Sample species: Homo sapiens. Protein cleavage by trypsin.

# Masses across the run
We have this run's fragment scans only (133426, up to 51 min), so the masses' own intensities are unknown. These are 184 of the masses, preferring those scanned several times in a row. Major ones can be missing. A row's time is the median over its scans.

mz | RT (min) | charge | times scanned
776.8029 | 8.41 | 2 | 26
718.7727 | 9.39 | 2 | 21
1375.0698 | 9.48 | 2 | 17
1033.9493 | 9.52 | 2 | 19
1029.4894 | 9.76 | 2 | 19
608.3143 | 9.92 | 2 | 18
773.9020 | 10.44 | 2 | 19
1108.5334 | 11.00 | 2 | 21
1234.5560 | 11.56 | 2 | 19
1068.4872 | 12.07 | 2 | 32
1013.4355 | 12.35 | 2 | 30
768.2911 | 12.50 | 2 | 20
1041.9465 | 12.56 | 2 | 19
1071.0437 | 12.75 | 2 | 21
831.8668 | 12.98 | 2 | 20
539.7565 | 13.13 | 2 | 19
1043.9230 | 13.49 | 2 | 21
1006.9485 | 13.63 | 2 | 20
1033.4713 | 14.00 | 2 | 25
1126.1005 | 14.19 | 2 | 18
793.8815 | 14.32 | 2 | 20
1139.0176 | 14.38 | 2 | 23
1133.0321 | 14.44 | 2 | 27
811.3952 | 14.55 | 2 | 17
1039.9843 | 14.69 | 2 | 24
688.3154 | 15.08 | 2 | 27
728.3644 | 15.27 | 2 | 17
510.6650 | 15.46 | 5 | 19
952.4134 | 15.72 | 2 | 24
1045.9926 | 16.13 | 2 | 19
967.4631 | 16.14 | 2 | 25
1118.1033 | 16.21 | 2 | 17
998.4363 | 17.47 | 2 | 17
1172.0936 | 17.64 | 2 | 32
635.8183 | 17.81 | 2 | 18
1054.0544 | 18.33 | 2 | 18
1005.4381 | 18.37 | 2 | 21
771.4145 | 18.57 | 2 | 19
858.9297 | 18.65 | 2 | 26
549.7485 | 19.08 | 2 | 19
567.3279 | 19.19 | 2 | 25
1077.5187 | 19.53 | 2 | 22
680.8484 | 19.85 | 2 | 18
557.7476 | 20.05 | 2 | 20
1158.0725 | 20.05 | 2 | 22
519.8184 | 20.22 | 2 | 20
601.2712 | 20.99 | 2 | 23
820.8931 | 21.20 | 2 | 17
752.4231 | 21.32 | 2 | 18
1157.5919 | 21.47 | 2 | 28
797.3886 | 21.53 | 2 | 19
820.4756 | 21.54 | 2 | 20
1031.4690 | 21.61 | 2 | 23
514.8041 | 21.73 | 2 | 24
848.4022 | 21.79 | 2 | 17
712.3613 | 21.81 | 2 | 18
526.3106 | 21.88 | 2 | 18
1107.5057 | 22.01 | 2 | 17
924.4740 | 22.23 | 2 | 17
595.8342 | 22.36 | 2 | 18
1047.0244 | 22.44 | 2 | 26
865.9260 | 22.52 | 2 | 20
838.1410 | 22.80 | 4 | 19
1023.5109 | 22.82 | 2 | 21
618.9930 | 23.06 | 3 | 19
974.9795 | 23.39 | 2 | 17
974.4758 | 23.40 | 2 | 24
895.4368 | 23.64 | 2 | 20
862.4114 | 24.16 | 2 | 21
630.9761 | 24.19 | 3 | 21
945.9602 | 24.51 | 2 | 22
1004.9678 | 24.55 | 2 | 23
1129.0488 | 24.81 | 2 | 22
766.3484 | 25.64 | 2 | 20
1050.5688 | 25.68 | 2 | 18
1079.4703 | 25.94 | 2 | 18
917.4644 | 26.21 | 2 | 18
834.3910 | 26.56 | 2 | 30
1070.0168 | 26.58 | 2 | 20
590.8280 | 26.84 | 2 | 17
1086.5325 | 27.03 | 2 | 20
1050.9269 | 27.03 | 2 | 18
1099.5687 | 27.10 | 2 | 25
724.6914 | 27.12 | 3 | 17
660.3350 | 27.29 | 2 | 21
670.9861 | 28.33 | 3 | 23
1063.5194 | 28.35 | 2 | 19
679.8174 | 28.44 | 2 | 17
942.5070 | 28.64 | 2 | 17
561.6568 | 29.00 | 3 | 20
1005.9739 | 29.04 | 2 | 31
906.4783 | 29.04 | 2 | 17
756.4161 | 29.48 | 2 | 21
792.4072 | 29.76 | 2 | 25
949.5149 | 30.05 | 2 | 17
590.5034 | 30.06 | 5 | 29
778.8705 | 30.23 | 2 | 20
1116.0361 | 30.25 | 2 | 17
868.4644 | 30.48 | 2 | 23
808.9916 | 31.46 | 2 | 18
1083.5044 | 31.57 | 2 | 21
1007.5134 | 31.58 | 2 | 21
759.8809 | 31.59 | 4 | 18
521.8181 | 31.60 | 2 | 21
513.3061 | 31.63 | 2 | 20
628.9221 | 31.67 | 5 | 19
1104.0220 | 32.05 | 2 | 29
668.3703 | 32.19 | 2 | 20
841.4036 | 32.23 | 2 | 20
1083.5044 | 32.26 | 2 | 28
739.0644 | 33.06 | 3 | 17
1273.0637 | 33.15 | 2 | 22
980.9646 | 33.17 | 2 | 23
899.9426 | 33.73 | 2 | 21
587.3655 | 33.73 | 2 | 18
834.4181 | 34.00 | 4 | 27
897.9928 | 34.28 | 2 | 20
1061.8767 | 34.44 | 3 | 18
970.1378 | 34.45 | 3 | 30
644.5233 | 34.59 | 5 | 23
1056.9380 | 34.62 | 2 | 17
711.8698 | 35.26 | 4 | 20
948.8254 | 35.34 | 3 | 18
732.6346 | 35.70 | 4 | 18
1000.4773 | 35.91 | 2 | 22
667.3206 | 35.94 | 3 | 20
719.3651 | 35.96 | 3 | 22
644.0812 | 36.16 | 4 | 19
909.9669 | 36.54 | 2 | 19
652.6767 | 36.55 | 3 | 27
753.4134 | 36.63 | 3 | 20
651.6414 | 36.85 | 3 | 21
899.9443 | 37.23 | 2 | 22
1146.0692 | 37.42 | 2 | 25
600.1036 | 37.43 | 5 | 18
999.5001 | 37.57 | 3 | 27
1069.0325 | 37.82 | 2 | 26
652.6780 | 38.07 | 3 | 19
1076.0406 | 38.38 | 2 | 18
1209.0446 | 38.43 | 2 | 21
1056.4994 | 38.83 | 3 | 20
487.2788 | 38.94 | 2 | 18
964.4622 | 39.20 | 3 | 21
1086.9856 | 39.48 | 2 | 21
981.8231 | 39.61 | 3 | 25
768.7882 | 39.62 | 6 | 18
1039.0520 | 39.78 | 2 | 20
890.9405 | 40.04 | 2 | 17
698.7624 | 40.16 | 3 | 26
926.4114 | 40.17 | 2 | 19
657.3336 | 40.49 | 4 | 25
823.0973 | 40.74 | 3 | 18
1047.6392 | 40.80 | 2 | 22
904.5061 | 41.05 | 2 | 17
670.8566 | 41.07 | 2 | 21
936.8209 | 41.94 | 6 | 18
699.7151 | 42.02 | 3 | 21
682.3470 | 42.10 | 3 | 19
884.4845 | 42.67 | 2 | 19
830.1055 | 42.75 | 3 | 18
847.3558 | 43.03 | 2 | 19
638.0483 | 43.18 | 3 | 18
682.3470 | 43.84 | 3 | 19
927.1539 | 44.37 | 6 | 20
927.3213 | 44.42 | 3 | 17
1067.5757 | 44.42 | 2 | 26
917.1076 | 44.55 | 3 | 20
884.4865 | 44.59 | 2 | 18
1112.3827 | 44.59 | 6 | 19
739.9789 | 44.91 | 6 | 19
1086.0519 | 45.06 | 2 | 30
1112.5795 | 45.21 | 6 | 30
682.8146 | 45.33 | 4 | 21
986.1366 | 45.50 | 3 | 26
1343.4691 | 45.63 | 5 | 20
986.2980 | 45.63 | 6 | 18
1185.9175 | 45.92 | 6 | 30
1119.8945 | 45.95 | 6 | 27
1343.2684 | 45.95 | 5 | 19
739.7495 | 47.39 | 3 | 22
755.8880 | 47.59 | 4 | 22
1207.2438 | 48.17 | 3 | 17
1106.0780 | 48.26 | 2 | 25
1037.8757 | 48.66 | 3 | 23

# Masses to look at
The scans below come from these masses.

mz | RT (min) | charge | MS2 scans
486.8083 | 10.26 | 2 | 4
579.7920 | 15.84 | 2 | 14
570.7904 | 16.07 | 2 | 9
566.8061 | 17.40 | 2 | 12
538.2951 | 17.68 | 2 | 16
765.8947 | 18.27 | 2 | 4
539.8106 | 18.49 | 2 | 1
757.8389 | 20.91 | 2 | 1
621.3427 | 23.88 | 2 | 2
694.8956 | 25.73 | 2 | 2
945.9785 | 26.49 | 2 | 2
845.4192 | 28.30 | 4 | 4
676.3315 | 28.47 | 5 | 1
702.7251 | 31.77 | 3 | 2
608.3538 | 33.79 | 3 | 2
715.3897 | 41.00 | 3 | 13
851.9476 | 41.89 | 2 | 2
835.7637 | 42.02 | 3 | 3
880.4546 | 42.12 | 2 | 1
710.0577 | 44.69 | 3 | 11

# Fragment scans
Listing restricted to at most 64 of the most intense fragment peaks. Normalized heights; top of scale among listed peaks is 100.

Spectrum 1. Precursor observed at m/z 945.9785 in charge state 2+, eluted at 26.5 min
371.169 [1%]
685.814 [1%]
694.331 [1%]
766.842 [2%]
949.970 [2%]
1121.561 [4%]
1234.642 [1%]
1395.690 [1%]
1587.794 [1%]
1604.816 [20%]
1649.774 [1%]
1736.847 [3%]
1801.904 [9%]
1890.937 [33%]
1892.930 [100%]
Fragment assignments: none
Suggested sequence: unknown

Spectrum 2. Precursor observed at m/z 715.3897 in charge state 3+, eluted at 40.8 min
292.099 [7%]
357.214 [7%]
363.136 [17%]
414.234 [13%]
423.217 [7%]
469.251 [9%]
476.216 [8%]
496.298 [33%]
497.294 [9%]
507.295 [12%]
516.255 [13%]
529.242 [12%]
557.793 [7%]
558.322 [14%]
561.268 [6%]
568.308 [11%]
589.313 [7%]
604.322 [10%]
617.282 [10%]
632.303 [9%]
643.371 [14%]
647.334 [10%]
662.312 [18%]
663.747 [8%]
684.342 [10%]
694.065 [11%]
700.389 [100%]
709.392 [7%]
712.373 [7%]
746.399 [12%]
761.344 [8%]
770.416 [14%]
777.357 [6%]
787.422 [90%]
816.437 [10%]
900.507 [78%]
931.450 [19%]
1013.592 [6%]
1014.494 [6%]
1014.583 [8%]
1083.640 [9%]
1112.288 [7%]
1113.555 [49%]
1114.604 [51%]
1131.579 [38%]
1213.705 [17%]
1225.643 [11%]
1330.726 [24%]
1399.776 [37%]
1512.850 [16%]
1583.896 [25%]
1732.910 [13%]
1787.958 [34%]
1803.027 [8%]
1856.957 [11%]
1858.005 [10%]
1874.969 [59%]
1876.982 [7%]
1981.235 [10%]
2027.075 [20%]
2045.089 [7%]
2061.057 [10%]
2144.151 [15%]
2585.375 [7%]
Fragment assignments:
ion	m/z
y4	496.298
y5 +F	643.371
y6 +G	700.389
y7 +S	787.422
y8 +L	900.507
y9 +L	1013.592
y9²⁺	507.295
y11 +VT	1213.705
y13 +AD	1399.776
y14 +I	1512.850
y15 +A	1583.896
y17 +GM[Oxidation]	1787.958
y18 +S	1874.969
y20 +GL	2045.089
b4	357.214
b5 +G	414.234
b6 +M[Oxidation]	561.268
b7 +A	632.303
b9 +IA	816.437
b10 +D	931.450
b12 +VT	1131.579
b19	1856.957
y20-H2O	2027.075
b7-CH4SO	568.308
b12-H2O	1113.555
parent-H2O³⁺	709.392
parent	2144.151
internal-SGM[Oxidation]	292.099
internal-SGM[Oxidation]A	363.136
Suggested sequence: VGLSGM[Oxidation]AIADVTLLSGFHALR
How sure: high
Could also be: none

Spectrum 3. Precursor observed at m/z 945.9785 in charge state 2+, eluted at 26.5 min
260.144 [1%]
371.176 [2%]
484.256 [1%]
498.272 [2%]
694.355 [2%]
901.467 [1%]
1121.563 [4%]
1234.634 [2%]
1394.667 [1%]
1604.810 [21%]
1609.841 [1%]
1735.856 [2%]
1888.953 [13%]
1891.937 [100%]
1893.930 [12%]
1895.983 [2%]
Fragment assignments:
ion	m/z
y6	694.355
b4	498.272
a2	260.144
Suggested sequence: [Carbamidomethyl]-VMPIC[Carbamidomethyl]LPSKNYAEVGR
How sure: very low
Could also be: none

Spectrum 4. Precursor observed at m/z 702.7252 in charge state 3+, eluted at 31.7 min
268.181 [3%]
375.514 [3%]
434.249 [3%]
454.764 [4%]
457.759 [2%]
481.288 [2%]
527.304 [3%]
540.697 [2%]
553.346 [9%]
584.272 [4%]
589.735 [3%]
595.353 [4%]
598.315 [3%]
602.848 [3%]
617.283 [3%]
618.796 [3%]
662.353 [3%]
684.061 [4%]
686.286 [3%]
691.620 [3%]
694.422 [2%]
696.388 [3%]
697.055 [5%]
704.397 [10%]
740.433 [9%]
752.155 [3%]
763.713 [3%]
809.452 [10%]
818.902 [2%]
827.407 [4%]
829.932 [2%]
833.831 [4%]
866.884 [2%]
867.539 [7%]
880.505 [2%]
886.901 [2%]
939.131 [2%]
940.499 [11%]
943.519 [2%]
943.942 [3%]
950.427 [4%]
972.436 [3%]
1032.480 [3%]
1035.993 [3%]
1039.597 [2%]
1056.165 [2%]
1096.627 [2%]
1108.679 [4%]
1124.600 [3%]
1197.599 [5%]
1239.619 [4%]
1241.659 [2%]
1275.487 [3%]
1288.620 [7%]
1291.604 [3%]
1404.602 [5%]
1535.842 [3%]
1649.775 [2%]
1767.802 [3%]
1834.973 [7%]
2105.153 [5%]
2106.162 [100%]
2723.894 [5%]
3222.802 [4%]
Fragment assignments:
ion	m/z
y5	553.346
b8	827.407
b9 +L	940.499
b10²⁺ +I	527.304
b11 +A	1124.600
b12 +D	1239.619
b17	1834.973
b14-H2O	1535.842
a11	1096.627
parent-NH3³⁺	697.055
Suggested sequence: GSRPQGPFLIADKWPALPR
How sure: fairly high
Could also be: none

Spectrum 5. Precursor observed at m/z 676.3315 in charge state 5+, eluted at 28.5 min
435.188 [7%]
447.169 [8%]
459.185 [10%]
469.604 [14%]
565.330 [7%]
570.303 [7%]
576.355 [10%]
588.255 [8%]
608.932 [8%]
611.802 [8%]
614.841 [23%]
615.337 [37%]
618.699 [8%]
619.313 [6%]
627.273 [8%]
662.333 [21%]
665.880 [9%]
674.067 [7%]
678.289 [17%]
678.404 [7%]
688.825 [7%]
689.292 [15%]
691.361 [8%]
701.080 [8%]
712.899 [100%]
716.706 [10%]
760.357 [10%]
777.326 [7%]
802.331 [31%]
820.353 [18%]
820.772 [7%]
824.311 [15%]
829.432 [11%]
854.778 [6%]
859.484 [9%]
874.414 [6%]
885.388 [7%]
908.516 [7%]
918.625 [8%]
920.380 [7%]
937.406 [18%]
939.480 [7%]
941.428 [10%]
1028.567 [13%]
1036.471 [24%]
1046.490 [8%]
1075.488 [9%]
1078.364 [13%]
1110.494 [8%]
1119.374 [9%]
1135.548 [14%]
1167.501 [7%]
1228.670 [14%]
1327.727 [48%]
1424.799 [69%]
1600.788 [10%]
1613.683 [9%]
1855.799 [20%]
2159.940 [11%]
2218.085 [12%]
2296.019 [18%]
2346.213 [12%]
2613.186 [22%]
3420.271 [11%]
Fragment assignments:
ion	m/z
y5	576.355
y9	1028.567
y11 +TV	1228.670
y11²⁺	614.841
y12 +V	1327.727
y13 +P	1424.799
y13²⁺	712.899
y18²⁺	939.480
b5	588.255
b6 +T	689.292
b7 +M	820.353
b20²⁺	1075.488
b7-H2O	802.331
Suggested sequence: LESEETMVLEAH[Oxidation]DAQ[Ammonia-loss]GDVPVTVTVHDFPGKK
How sure: low
Could also be: none

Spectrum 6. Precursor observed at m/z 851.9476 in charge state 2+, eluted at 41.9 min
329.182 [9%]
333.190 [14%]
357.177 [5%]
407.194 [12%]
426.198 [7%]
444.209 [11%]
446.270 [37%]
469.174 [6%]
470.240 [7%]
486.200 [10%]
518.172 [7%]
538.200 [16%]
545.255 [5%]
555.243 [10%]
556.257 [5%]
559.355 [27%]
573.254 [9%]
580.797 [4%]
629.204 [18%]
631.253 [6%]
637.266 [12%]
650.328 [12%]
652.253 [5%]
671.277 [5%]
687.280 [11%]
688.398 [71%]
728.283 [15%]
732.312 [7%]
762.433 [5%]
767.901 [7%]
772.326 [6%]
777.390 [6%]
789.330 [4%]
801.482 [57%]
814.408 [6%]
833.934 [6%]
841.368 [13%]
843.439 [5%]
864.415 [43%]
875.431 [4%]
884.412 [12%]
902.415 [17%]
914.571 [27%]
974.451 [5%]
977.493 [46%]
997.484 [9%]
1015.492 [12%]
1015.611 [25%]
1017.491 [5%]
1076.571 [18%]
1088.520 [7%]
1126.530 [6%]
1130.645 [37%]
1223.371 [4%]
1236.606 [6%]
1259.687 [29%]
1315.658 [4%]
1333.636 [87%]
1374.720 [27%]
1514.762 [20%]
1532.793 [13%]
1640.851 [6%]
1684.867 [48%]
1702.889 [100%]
Fragment assignments:
ion	m/z
y3 +ASR	333.190
y4 +L	446.270
y5 +I	559.355
y6 +E	688.398
y7 +I	801.482
y8 +L	914.571
y9 +T	1015.611
y10 +D	1130.645
y11 +E	1259.687
y12 +D	1374.720
y14 +GT	1532.793
b4	329.182
b5 +D	444.209
b6 +E	573.254
b8 +DT	789.330
b9 +L	902.415
b10 +I	1015.492
y14-H2O	1514.762
b5-H2O	426.198
b6-H2O	555.243
b9-H2O	884.412
b10-H2O	997.484
b11-H2O	1126.530
a6	545.255
parent-NH3²⁺	843.439
parent	1702.889
Suggested sequence: GLGTDEDTLIEILASR
How sure: high
Could also be: none

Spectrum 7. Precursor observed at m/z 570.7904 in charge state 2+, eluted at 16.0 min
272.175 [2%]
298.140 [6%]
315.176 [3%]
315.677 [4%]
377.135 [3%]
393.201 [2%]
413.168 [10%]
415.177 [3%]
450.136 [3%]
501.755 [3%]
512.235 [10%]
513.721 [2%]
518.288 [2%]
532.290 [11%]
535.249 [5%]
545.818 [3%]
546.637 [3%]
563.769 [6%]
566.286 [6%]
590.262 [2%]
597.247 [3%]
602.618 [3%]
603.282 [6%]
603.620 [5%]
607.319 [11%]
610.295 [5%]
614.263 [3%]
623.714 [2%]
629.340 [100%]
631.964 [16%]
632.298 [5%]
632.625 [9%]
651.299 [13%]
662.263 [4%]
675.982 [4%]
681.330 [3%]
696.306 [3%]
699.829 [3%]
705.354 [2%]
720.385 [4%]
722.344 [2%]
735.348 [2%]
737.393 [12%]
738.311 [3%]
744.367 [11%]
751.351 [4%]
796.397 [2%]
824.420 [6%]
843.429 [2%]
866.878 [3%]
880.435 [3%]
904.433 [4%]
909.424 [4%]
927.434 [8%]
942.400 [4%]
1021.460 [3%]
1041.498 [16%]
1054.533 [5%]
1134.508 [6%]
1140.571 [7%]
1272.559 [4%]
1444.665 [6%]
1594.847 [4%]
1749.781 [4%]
Fragment assignments:
ion	m/z
y2 +PR	272.175
y4 +PY	532.290
y5 +P	629.340
y5²⁺	315.176
y6 +D	744.367
y7 +V	843.429
y9 +DT[Dehydrated]	1041.498
b3 +VDT[Dehydrated]	298.140
b5 +VD	512.235
parent	1140.571
internal-DT[Dehydrated]VD	413.168
Suggested sequence: VDT[Dehydrated]VDPPYPR
How sure: low
Could also be: VD[Dehydrated]TVDPPYPR, very low

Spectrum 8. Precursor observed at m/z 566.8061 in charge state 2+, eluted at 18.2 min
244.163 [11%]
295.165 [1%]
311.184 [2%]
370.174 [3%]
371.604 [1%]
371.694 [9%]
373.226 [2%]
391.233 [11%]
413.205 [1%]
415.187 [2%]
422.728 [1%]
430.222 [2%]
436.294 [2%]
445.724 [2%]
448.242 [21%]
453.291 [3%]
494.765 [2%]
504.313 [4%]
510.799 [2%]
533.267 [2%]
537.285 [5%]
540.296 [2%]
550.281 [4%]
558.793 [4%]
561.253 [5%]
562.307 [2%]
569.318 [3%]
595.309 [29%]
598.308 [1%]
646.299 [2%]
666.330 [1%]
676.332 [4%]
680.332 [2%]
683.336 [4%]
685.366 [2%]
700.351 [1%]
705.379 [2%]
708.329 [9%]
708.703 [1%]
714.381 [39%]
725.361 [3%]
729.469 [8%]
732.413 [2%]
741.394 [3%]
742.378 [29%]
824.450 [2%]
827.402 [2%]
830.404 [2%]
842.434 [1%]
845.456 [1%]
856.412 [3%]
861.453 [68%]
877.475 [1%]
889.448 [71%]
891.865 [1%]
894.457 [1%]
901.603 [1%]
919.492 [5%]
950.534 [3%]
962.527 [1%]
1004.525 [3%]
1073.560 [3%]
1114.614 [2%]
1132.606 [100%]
Fragment assignments:
ion	m/z
y2 +PK	244.163
y3 +F	391.233
y5 +FF	685.366
y7 +PH	919.492
b2 +[Carbamidomethyl]-RP	311.184
b3 +H	448.242
b4 +F	595.309
b5 +F	742.378
b5²⁺	371.694
b6 +F	889.448
y3-H2O	373.226
b5-NH3	725.361
a5	714.381
a6	861.453
parent	1132.606
Suggested sequence: [Carbamidomethyl]-RPHFFFPK
How sure: medium
Could also be: none

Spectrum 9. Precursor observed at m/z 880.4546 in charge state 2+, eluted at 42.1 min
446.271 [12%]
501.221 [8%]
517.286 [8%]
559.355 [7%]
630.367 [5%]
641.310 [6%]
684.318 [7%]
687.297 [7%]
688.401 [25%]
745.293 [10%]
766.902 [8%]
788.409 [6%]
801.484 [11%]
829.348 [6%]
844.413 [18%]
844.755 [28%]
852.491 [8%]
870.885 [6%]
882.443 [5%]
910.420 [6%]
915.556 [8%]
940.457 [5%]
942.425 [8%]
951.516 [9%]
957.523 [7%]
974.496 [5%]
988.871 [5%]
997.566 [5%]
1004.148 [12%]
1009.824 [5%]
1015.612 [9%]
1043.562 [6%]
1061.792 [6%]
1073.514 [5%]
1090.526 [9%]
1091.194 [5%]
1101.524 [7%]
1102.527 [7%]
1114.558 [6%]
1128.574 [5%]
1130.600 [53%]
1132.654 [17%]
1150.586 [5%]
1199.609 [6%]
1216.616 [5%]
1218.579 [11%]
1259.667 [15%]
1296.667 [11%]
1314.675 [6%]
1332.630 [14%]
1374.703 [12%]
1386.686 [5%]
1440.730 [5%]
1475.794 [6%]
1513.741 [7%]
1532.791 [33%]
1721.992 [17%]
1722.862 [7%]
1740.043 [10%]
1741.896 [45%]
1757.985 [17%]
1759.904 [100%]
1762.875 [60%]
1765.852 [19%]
Against scan 6, this peptide measures about 57.01 Da heavier. Shared peaks include that scan's y4, y5, y6, y7, y9, y11, y12 and y14. Moved by the same mass: that scan's b5 to 501.221.
Fragment assignments:
ion	m/z
y4	446.271
y5 +I	559.355
y6 +E	688.401
y7 +I	801.484
y9 +TL	1015.612
y11 +ED	1259.667
y12 +D	1374.703
y14 +GT	1532.791
y14²⁺	766.902
b5	501.221
b7 +ED	745.293
parent	1759.904
Suggested sequence: [Carbamidomethyl]-GLGTDEDTLIEILASR
How sure: medium
Could also be: none

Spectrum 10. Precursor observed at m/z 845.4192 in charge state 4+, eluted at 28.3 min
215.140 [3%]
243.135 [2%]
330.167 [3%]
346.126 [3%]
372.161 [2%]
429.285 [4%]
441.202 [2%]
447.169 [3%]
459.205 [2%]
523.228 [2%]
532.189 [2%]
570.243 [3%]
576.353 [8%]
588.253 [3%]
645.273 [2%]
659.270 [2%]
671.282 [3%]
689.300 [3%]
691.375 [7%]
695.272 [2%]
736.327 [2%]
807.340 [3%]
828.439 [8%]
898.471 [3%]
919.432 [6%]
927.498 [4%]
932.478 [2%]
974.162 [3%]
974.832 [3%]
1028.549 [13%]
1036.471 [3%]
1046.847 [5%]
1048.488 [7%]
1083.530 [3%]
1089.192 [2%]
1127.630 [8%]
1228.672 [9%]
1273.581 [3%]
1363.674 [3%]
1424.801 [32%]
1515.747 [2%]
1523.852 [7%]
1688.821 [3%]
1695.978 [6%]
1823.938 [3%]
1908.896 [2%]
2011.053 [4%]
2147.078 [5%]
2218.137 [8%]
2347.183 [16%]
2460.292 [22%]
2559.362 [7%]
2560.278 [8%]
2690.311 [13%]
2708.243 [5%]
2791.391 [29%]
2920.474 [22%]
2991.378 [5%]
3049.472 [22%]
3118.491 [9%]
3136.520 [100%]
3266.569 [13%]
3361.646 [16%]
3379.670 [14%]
Fragment assignments:
ion	m/z
y4	429.285
y5 +F	576.353
y6 +D	691.375
y7 +H	828.439
y8 +V	927.498
y9 +T	1028.549
y10 +V	1127.630
y11 +T	1228.672
y13 +PV	1424.801
y14 +V	1523.852
y17 +QGD	1823.938
y20 +HDA	2147.078
y21 +A	2218.137
y22 +E	2347.183
y23 +L	2460.292
y24 +V	2559.362
y25 +M	2690.311
y26 +T	2791.391
y27 +E	2920.474
y27³⁺	974.162
y28 +E	3049.472
y29 +S	3136.520
y30³⁺ +E	1089.192
b2 +LE	243.135
b3 +S	330.167
b4 +E	459.205
b5 +E	588.253
b6 +T	689.300
y29-H2O	3118.491
b4-H2O	441.202
b5-H2O	570.243
b6-H2O	671.282
a2	215.140
internal-ESE	346.126
Suggested sequence: LESEETMVLEAHDAQGDVPVTVTVHDFPGKK
How sure: high
Could also be: none

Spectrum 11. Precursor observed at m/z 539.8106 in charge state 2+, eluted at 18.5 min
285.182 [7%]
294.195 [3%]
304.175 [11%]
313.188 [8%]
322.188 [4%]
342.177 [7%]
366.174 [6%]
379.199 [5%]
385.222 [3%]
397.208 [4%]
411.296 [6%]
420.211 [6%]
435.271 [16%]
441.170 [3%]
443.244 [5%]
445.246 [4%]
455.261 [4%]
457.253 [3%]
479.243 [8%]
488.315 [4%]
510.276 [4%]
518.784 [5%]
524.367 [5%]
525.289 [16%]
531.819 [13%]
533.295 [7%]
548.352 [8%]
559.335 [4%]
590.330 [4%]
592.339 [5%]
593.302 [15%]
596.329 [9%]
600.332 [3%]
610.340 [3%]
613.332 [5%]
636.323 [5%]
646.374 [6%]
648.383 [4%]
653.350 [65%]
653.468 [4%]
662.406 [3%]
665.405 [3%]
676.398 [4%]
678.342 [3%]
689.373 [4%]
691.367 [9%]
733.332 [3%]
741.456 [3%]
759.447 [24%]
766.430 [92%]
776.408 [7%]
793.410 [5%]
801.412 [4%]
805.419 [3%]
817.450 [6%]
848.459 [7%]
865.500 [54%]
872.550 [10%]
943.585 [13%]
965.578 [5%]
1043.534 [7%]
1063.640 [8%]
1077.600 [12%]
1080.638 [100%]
Fragment assignments:
ion	m/z
y4	525.289
y5 +A	596.329
y6 +G	653.350
y7 +L	766.430
y8 +V	865.500
b3 +NVV	313.188
b8	805.419
y6-NH3	636.323
y8-NH3	848.459
Suggested sequence: NVVLGAHNVR
How sure: high
Could also be: none

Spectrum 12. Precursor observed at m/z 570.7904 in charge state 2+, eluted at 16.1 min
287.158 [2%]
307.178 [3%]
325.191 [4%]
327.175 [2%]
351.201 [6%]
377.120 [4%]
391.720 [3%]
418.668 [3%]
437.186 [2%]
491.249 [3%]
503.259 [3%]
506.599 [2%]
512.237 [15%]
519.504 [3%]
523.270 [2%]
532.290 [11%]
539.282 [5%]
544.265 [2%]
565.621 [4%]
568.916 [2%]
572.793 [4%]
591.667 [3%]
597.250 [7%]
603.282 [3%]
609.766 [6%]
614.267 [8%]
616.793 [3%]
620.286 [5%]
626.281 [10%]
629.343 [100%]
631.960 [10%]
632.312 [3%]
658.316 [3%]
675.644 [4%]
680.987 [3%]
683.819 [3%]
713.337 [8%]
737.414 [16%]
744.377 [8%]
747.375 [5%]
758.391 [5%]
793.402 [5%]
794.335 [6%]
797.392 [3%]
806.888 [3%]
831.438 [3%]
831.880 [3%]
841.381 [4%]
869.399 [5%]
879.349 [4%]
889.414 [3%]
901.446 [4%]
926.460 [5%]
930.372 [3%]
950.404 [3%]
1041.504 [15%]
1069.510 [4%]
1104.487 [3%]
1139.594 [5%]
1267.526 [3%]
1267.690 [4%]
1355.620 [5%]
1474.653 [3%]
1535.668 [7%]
Fragment assignments:
ion	m/z
y4	532.290
y5 +P	629.343
y6 +D	744.377
y9 +DT[Dehydrated]V	1041.504
b5	512.237
b8 +PPY	869.399
Suggested sequence: VDT[Dehydrated]VDPPYPR
How sure: low
Could also be: VD[Dehydrated]TVDPPYPR, very low

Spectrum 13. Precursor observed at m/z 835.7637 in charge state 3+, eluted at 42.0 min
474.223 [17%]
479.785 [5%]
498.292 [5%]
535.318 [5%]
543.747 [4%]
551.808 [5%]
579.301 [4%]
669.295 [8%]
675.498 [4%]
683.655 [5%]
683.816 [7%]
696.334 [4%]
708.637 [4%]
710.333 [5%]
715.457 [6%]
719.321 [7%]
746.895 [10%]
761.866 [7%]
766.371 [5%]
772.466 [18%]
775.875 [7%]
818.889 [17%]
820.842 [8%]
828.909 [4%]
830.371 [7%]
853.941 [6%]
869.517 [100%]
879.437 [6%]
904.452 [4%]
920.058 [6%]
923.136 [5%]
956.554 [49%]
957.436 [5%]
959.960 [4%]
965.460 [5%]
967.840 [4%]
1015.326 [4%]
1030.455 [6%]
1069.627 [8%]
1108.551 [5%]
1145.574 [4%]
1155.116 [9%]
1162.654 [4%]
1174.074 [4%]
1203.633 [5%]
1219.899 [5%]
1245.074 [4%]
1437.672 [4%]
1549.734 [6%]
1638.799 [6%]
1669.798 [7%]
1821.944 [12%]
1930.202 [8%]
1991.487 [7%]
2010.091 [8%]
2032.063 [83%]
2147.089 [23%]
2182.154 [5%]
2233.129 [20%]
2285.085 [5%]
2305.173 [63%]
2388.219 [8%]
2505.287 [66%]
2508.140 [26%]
Fragment assignments:
ion	m/z
y7	715.457
y8 +G	772.466
y9 +P	869.517
y10 +S	956.554
y11 +L	1069.627
y11²⁺	535.318
y16²⁺	746.895
y18²⁺ +TL	853.941
y19 +D	1821.944
y21 +PL	2032.063
y22 +D	2147.089
y24 +AS	2305.173
y25²⁺ +T	1203.633
b5	474.223
b16	1549.734
y23-H2O²⁺	1108.551
y25-H2O	2388.219
parent	2505.287
Suggested sequence: VTASDPLDTLGSEGALSPGGVASLLR + a sodium ion in place of a proton (+21.982 Da) (site open)
How sure: low
Could also be: none

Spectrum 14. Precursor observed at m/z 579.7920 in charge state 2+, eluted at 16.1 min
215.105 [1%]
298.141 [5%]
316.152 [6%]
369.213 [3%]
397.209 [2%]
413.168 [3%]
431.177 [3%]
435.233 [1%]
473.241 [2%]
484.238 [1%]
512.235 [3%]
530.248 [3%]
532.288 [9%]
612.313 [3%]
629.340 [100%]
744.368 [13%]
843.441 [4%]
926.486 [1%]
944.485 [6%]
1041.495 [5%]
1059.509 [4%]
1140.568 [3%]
Fragment assignments:
ion	m/z
y3 +YPR	435.233
y4 +P	532.288
y5 +P	629.340
y6 +D	744.368
y7 +V	843.441
y8 +T	944.485
y9 +D	1059.509
b2 +VD	215.105
b3 +T	316.152
b5 +VD	530.248
y5-NH3	612.313
y8-H2O	926.486
y9-H2O	1041.495
b3-H2O	298.141
b4-H2O	397.209
b5-H2O	512.235
internal-DTVD	431.177
Suggested sequence: VDTVDPPYPR
How sure: high
Could also be: none

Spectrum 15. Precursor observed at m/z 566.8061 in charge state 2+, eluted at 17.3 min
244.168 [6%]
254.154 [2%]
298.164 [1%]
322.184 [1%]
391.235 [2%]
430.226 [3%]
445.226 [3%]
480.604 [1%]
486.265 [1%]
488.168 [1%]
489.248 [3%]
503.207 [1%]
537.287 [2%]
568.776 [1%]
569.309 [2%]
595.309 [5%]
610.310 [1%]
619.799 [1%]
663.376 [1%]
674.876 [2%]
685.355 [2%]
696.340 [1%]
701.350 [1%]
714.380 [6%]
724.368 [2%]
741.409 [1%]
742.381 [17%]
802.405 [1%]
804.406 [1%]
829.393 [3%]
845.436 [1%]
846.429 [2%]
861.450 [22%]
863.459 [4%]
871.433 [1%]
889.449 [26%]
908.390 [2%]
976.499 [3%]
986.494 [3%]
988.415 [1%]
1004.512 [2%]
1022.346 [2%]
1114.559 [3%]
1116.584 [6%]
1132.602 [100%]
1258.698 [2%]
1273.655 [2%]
Fragment assignments:
ion	m/z
y2 +PK	244.168
y3 +F	391.235
y7	976.499
b4	595.309
b4²⁺	298.164
b5 +F	742.381
b6 +F	889.449
b6²⁺	445.226
b7 +P	986.494
b3-H2O	430.226
b5-H2O	724.368
b6-H2O	871.433
a5	714.380
a6	861.450
parent	1132.602
Suggested sequence: RPH[Carbamidomethyl]FFFPK
How sure: low
Could also be: [Carbamidomethyl]-RPHFFFPK, very low

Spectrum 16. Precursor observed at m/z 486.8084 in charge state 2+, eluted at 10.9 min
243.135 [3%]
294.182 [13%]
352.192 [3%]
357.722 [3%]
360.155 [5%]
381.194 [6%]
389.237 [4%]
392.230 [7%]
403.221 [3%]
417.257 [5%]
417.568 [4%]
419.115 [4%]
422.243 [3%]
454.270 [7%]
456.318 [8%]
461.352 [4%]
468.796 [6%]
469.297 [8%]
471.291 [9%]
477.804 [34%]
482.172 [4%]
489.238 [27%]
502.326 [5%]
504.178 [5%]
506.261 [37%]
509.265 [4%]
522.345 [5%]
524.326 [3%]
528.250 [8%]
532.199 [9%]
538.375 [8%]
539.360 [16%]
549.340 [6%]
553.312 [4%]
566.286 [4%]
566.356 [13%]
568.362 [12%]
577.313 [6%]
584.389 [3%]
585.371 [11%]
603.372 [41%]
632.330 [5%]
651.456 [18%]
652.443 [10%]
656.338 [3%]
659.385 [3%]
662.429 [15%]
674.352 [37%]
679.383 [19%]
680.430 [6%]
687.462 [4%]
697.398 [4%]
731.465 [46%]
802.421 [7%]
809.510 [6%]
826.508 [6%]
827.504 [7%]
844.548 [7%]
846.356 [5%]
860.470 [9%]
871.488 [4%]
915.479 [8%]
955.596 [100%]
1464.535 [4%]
Fragment assignments:
ion	m/z
y3 +IEK	389.237
y4 +L	502.326
y5 +T	603.372
y6 +K	731.465
y7 +I	844.548
b4	471.291
b7 +LIE	826.508
y5-H2O	585.371
y6-NH3²⁺	357.722
b4-NH3	454.270
b5-H2O	566.356
b6-NH3	680.430
parent-H2O²⁺	477.804
internal-IKTL	456.318
Suggested sequence: QIKTLIEK
How sure: high
Could also be: none

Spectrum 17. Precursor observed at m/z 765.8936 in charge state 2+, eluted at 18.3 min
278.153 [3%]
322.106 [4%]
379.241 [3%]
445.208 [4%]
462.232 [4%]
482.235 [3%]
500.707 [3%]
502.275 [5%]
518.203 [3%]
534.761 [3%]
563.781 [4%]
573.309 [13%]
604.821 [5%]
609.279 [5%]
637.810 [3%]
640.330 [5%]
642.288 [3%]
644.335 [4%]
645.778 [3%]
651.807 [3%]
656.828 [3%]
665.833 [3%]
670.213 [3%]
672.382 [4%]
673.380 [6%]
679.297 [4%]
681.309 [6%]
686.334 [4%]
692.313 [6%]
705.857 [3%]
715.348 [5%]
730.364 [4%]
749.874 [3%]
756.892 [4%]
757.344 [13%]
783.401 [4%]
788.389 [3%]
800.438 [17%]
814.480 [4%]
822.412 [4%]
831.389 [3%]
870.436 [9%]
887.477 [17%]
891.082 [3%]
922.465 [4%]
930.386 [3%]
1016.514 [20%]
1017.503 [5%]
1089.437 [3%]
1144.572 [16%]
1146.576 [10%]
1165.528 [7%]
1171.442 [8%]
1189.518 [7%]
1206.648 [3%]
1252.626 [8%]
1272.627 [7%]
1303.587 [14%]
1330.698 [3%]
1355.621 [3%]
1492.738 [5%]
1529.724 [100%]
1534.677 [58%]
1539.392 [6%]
Fragment assignments:
ion	m/z
y4	502.275
y5 +A	573.309
y6 +V	672.382
y7 +Q	800.438
y8 +S	887.477
y9 +E	1016.514
y10 +Q	1144.572
y12²⁺ +SV	665.833
b6	644.335
y7-NH3	783.401
y8-NH3	870.436
y10-H2O²⁺	563.781
y12-H2O²⁺	656.828
parent-H2O²⁺	756.892
Suggested sequence: LSSVQESQVAQQAR
How sure: high
Could also be: none

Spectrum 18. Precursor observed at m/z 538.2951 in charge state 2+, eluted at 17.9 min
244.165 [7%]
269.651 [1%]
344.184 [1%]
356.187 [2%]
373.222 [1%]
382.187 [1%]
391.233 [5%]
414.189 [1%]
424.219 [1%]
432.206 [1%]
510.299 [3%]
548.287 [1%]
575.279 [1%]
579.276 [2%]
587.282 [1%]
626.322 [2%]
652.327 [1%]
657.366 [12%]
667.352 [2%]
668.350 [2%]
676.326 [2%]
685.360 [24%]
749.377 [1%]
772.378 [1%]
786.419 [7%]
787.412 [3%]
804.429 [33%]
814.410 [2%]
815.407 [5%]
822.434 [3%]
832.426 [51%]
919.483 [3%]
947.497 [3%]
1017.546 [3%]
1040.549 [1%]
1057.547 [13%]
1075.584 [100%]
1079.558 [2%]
Fragment assignments:
ion	m/z
y2 +PK	244.165
y3 +F	391.233
y6 +HFF	822.434
y7 +P	919.483
b4²⁺	269.651
b5 +F	685.360
b6 +F	832.426
y3-H2O	373.222
y5-NH3	668.350
b5-H2O	667.352
b6-H2O	814.410
b6-NH3	815.407
a5	657.366
a6	804.429
parent	1075.584
internal-PHF	382.187
internal-HFF	432.206
internal-HFFF	579.276
internal-PHFFF	676.326
Suggested sequence: RPHFFFPK
How sure: high
Could also be: none

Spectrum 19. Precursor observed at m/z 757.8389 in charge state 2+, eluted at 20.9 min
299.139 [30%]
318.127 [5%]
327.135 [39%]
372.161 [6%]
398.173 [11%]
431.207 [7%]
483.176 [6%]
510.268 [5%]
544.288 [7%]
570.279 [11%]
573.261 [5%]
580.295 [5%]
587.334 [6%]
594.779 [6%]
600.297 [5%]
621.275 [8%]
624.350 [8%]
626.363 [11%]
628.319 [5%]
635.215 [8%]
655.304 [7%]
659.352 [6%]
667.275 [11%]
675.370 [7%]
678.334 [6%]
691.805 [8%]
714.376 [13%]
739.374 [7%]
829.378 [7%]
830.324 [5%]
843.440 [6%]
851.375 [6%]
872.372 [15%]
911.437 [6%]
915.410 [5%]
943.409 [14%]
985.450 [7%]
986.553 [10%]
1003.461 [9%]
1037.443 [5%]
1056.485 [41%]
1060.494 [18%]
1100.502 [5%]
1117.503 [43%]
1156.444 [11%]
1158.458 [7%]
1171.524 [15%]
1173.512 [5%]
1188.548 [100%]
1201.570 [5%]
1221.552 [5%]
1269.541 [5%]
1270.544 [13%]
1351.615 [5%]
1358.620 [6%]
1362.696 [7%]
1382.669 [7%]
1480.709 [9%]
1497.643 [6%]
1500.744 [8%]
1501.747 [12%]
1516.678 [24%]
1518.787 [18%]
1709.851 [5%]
Fragment assignments:
ion	m/z
y5	659.352
y7 +SP	843.440
y8 +C[Carbamidomethyl]	1003.461
y9 +G	1060.494
y10 +G	1117.503
y11 +A	1188.548
y11²⁺	594.779
y12 +Y	1351.615
b2 +YY	327.135
b3 +A	398.173
b10	1156.444
b11 +I	1269.541
y6-NH3	739.374
y8-H2O	985.450
y11-NH3	1171.524
a2	299.139
internal-PHYIL	624.350
Suggested sequence: YYAGGC[Carbamidomethyl]SPHYILN
How sure: high
Could also be: none

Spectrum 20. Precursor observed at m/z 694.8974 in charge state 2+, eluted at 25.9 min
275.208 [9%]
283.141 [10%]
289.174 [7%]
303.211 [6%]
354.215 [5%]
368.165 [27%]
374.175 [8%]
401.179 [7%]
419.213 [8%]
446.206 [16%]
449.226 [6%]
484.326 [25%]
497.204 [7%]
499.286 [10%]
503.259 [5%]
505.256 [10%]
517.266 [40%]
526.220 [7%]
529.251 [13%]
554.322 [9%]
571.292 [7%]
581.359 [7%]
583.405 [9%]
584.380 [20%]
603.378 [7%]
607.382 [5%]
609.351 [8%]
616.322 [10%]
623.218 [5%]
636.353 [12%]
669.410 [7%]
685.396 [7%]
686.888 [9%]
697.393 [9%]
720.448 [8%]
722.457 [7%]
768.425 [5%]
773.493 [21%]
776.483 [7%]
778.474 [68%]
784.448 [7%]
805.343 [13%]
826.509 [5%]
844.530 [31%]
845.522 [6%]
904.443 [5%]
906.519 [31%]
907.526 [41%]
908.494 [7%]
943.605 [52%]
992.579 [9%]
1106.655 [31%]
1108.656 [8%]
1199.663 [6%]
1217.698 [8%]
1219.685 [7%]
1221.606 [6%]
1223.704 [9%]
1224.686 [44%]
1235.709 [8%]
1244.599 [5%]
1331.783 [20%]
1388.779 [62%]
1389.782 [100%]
Fragment assignments:
ion	m/z
y2 +KK	275.208
y5 +TNL	603.378
y7 +GI	773.493
y8 +A	844.530
y9 +V	943.605
y10 +Y	1106.655
y12 +PQ	1331.783
b3 +GPQ	283.141
b4 +Y	446.206
b6 +VA	616.322
y4-H2O	484.326
y8-H2O	826.509
y11-NH3	1217.698
y11-NH3²⁺	609.351
b12-H2O	1224.686
Suggested sequence: GPQYVAGITNLKK
How sure: high
Could also be: none

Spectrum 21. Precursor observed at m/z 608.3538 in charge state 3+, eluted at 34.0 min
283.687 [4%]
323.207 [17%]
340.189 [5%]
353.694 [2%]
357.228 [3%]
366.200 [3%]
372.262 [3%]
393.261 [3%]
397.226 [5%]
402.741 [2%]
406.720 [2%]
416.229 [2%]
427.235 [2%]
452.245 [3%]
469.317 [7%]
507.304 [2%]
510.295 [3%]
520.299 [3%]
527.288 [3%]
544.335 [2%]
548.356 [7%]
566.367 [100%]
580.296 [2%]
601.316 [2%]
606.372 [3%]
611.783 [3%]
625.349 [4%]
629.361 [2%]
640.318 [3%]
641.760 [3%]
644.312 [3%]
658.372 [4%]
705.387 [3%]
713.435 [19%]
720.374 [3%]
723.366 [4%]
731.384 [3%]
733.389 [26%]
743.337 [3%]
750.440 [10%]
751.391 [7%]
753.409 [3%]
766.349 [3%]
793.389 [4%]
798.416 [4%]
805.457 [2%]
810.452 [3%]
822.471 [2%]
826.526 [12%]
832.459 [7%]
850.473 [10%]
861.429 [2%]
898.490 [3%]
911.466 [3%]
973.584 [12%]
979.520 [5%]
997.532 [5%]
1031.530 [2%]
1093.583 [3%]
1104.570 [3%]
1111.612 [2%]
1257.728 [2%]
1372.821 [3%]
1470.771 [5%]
Fragment assignments:
ion	m/z
y3 +KPK	372.262
y4 +P	469.317
y5 +P	566.367
y5²⁺	283.687
y6 +F	713.435
y6²⁺	357.228
y7 +L	826.526
y8 +F	973.584
b3 +PEL	340.189
b5 +LG	510.295
b8 +GPS	751.391
b9 +V	850.473
b10 +F	997.532
b8-H2O	733.389
b9-H2O	832.459
b10-H2O	979.520
a9	822.471
internal-PPK	323.207
Suggested sequence: PELLGGPSVFLFPPKPK
How sure: medium
Could also be: PELLGGPSVFIFPPKPK, very low

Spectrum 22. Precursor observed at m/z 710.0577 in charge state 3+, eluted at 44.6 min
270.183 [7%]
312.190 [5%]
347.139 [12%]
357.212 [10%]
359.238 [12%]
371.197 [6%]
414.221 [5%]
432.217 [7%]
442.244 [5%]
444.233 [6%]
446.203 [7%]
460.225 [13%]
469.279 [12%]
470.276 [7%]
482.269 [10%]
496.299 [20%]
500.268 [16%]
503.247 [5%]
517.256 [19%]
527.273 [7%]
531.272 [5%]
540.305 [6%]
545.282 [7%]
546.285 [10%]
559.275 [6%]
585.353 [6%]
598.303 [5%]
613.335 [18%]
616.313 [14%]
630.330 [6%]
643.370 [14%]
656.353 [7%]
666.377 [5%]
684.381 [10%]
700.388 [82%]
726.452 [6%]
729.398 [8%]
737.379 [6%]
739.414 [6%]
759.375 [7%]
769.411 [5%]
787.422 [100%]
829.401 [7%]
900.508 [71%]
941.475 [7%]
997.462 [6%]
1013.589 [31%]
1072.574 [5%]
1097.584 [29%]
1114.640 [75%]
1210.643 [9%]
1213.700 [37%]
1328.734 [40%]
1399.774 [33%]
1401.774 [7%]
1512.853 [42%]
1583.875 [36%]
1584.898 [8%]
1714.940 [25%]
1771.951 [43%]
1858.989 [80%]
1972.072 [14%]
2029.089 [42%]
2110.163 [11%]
Relative to scan 2, the neutral mass is about 16.00 Da lighter. Shared peaks include that scan's y6, y7, y8, y9, y11, y13, y14 and y15. Shifted by that mass: scan 2's b6 to 545.282, b7 to 616.313, y17 to 1771.951, y18 to 1858.989, y20 to 2029.089.
Fragment assignments:
ion	m/z
y3 +ALR	359.238
y4 +H	496.299
y5 +F	643.370
y6 +G	700.388
y7 +S	787.422
y8 +L	900.508
y9 +L	1013.589
y10 +T	1114.640
y11 +V	1213.700
y12 +D	1328.734
y13 +A	1399.774
y14 +I	1512.853
y15 +A	1583.875
y16 +M	1714.940
y17 +G	1771.951
y18 +S	1858.989
y19 +L	1972.072
y20 +G	2029.089
b3 +VGL	270.183
b4 +S	357.212
b6 +GM	545.282
b7 +A	616.313
b8 +I	729.398
y7-H2O	769.411
y8-NH3²⁺	442.244
y12-NH3²⁺	656.353
b6-H2O	527.273
b7-H2O	598.303
b13-H2O	1210.643
internal-SGMA	347.139
Suggested sequence: VGLSGMAIADVTLLSGFHALR
How sure: high
Could also be: none

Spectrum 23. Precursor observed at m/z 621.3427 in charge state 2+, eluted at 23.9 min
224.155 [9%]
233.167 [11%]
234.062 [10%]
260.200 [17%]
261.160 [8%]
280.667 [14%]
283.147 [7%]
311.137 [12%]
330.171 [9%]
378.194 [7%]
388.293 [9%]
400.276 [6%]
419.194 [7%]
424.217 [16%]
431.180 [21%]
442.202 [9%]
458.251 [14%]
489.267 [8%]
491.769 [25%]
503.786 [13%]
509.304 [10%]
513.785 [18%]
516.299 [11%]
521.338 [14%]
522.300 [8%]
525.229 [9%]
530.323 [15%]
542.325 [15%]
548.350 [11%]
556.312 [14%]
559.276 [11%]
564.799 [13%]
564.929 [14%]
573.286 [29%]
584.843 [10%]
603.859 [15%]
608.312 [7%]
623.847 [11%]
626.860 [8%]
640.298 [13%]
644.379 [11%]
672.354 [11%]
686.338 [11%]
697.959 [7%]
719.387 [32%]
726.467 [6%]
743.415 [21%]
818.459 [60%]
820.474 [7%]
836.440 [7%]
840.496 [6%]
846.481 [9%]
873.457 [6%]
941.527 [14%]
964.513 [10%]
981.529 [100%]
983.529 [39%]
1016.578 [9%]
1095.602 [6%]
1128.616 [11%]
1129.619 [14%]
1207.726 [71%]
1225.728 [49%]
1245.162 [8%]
Fragment assignments:
ion	m/z
y2 +LK	260.200
y3 +K	388.293
y6 +DSE	719.387
y7 +V	818.459
y8 +Y	981.529
y9 +F	1128.616
y9²⁺	564.799
b2 +LF	261.160
b3 +Y	424.217
y8-NH3	964.513
a2	233.167
internal-VDSE	431.180
y9 13C	1129.619
Suggested sequence: LFYVDSEKLK
How sure: high
Could also be: none

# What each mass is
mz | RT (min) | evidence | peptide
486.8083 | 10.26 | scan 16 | QIKTLIEK
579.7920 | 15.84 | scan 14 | VDTVDPPYPR
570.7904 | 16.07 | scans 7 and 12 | VDT[Dehydrated]VDPPYPR (site uncertain)
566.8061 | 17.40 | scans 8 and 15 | [Carbamidomethyl]-RPHFFFPK (uncertain)
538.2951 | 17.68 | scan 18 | RPHFFFPK
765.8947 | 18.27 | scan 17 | LSSVQESQVAQQAR
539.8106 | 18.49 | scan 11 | NVVLGAHNVR
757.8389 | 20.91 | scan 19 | YYAGGC[Carbamidomethyl]SPHYILN
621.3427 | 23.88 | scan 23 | LFYVDSEKLK
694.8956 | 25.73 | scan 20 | GPQYVAGITNLKK
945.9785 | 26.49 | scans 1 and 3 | [Carbamidomethyl]-VMPIC[Carbamidomethyl]LPSKNYAEVGR (only a guess)
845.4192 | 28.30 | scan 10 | LESEETMVLEAHDAQGDVPVTVTVHDFPGKK
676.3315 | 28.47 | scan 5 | LESEETMVLEAH[Oxidation]DAQ[Ammonia-loss]GDVPVTVTVHDFPGKK (only a guess)
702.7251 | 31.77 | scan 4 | GSRPQGPFLIADKWPALPR
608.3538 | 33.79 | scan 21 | PELLGGPSVFLFPPKPK (I or L uncertain)
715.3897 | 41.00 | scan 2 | VGLSGM[Oxidation]AIADVTLLSGFHALR
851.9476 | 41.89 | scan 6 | GLGTDEDTLIEILASR
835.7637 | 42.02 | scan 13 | VTASDPLDTLGSEGALSPGGVASLLR, carrying a sodium ion in place of a proton (+21.982 Da) at an undetermined site (only a guess)
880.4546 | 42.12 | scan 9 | [Carbamidomethyl]-GLGTDEDTLIEILASR (uncertain)
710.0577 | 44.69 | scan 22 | VGLSGMAIADVTLLSGFHALR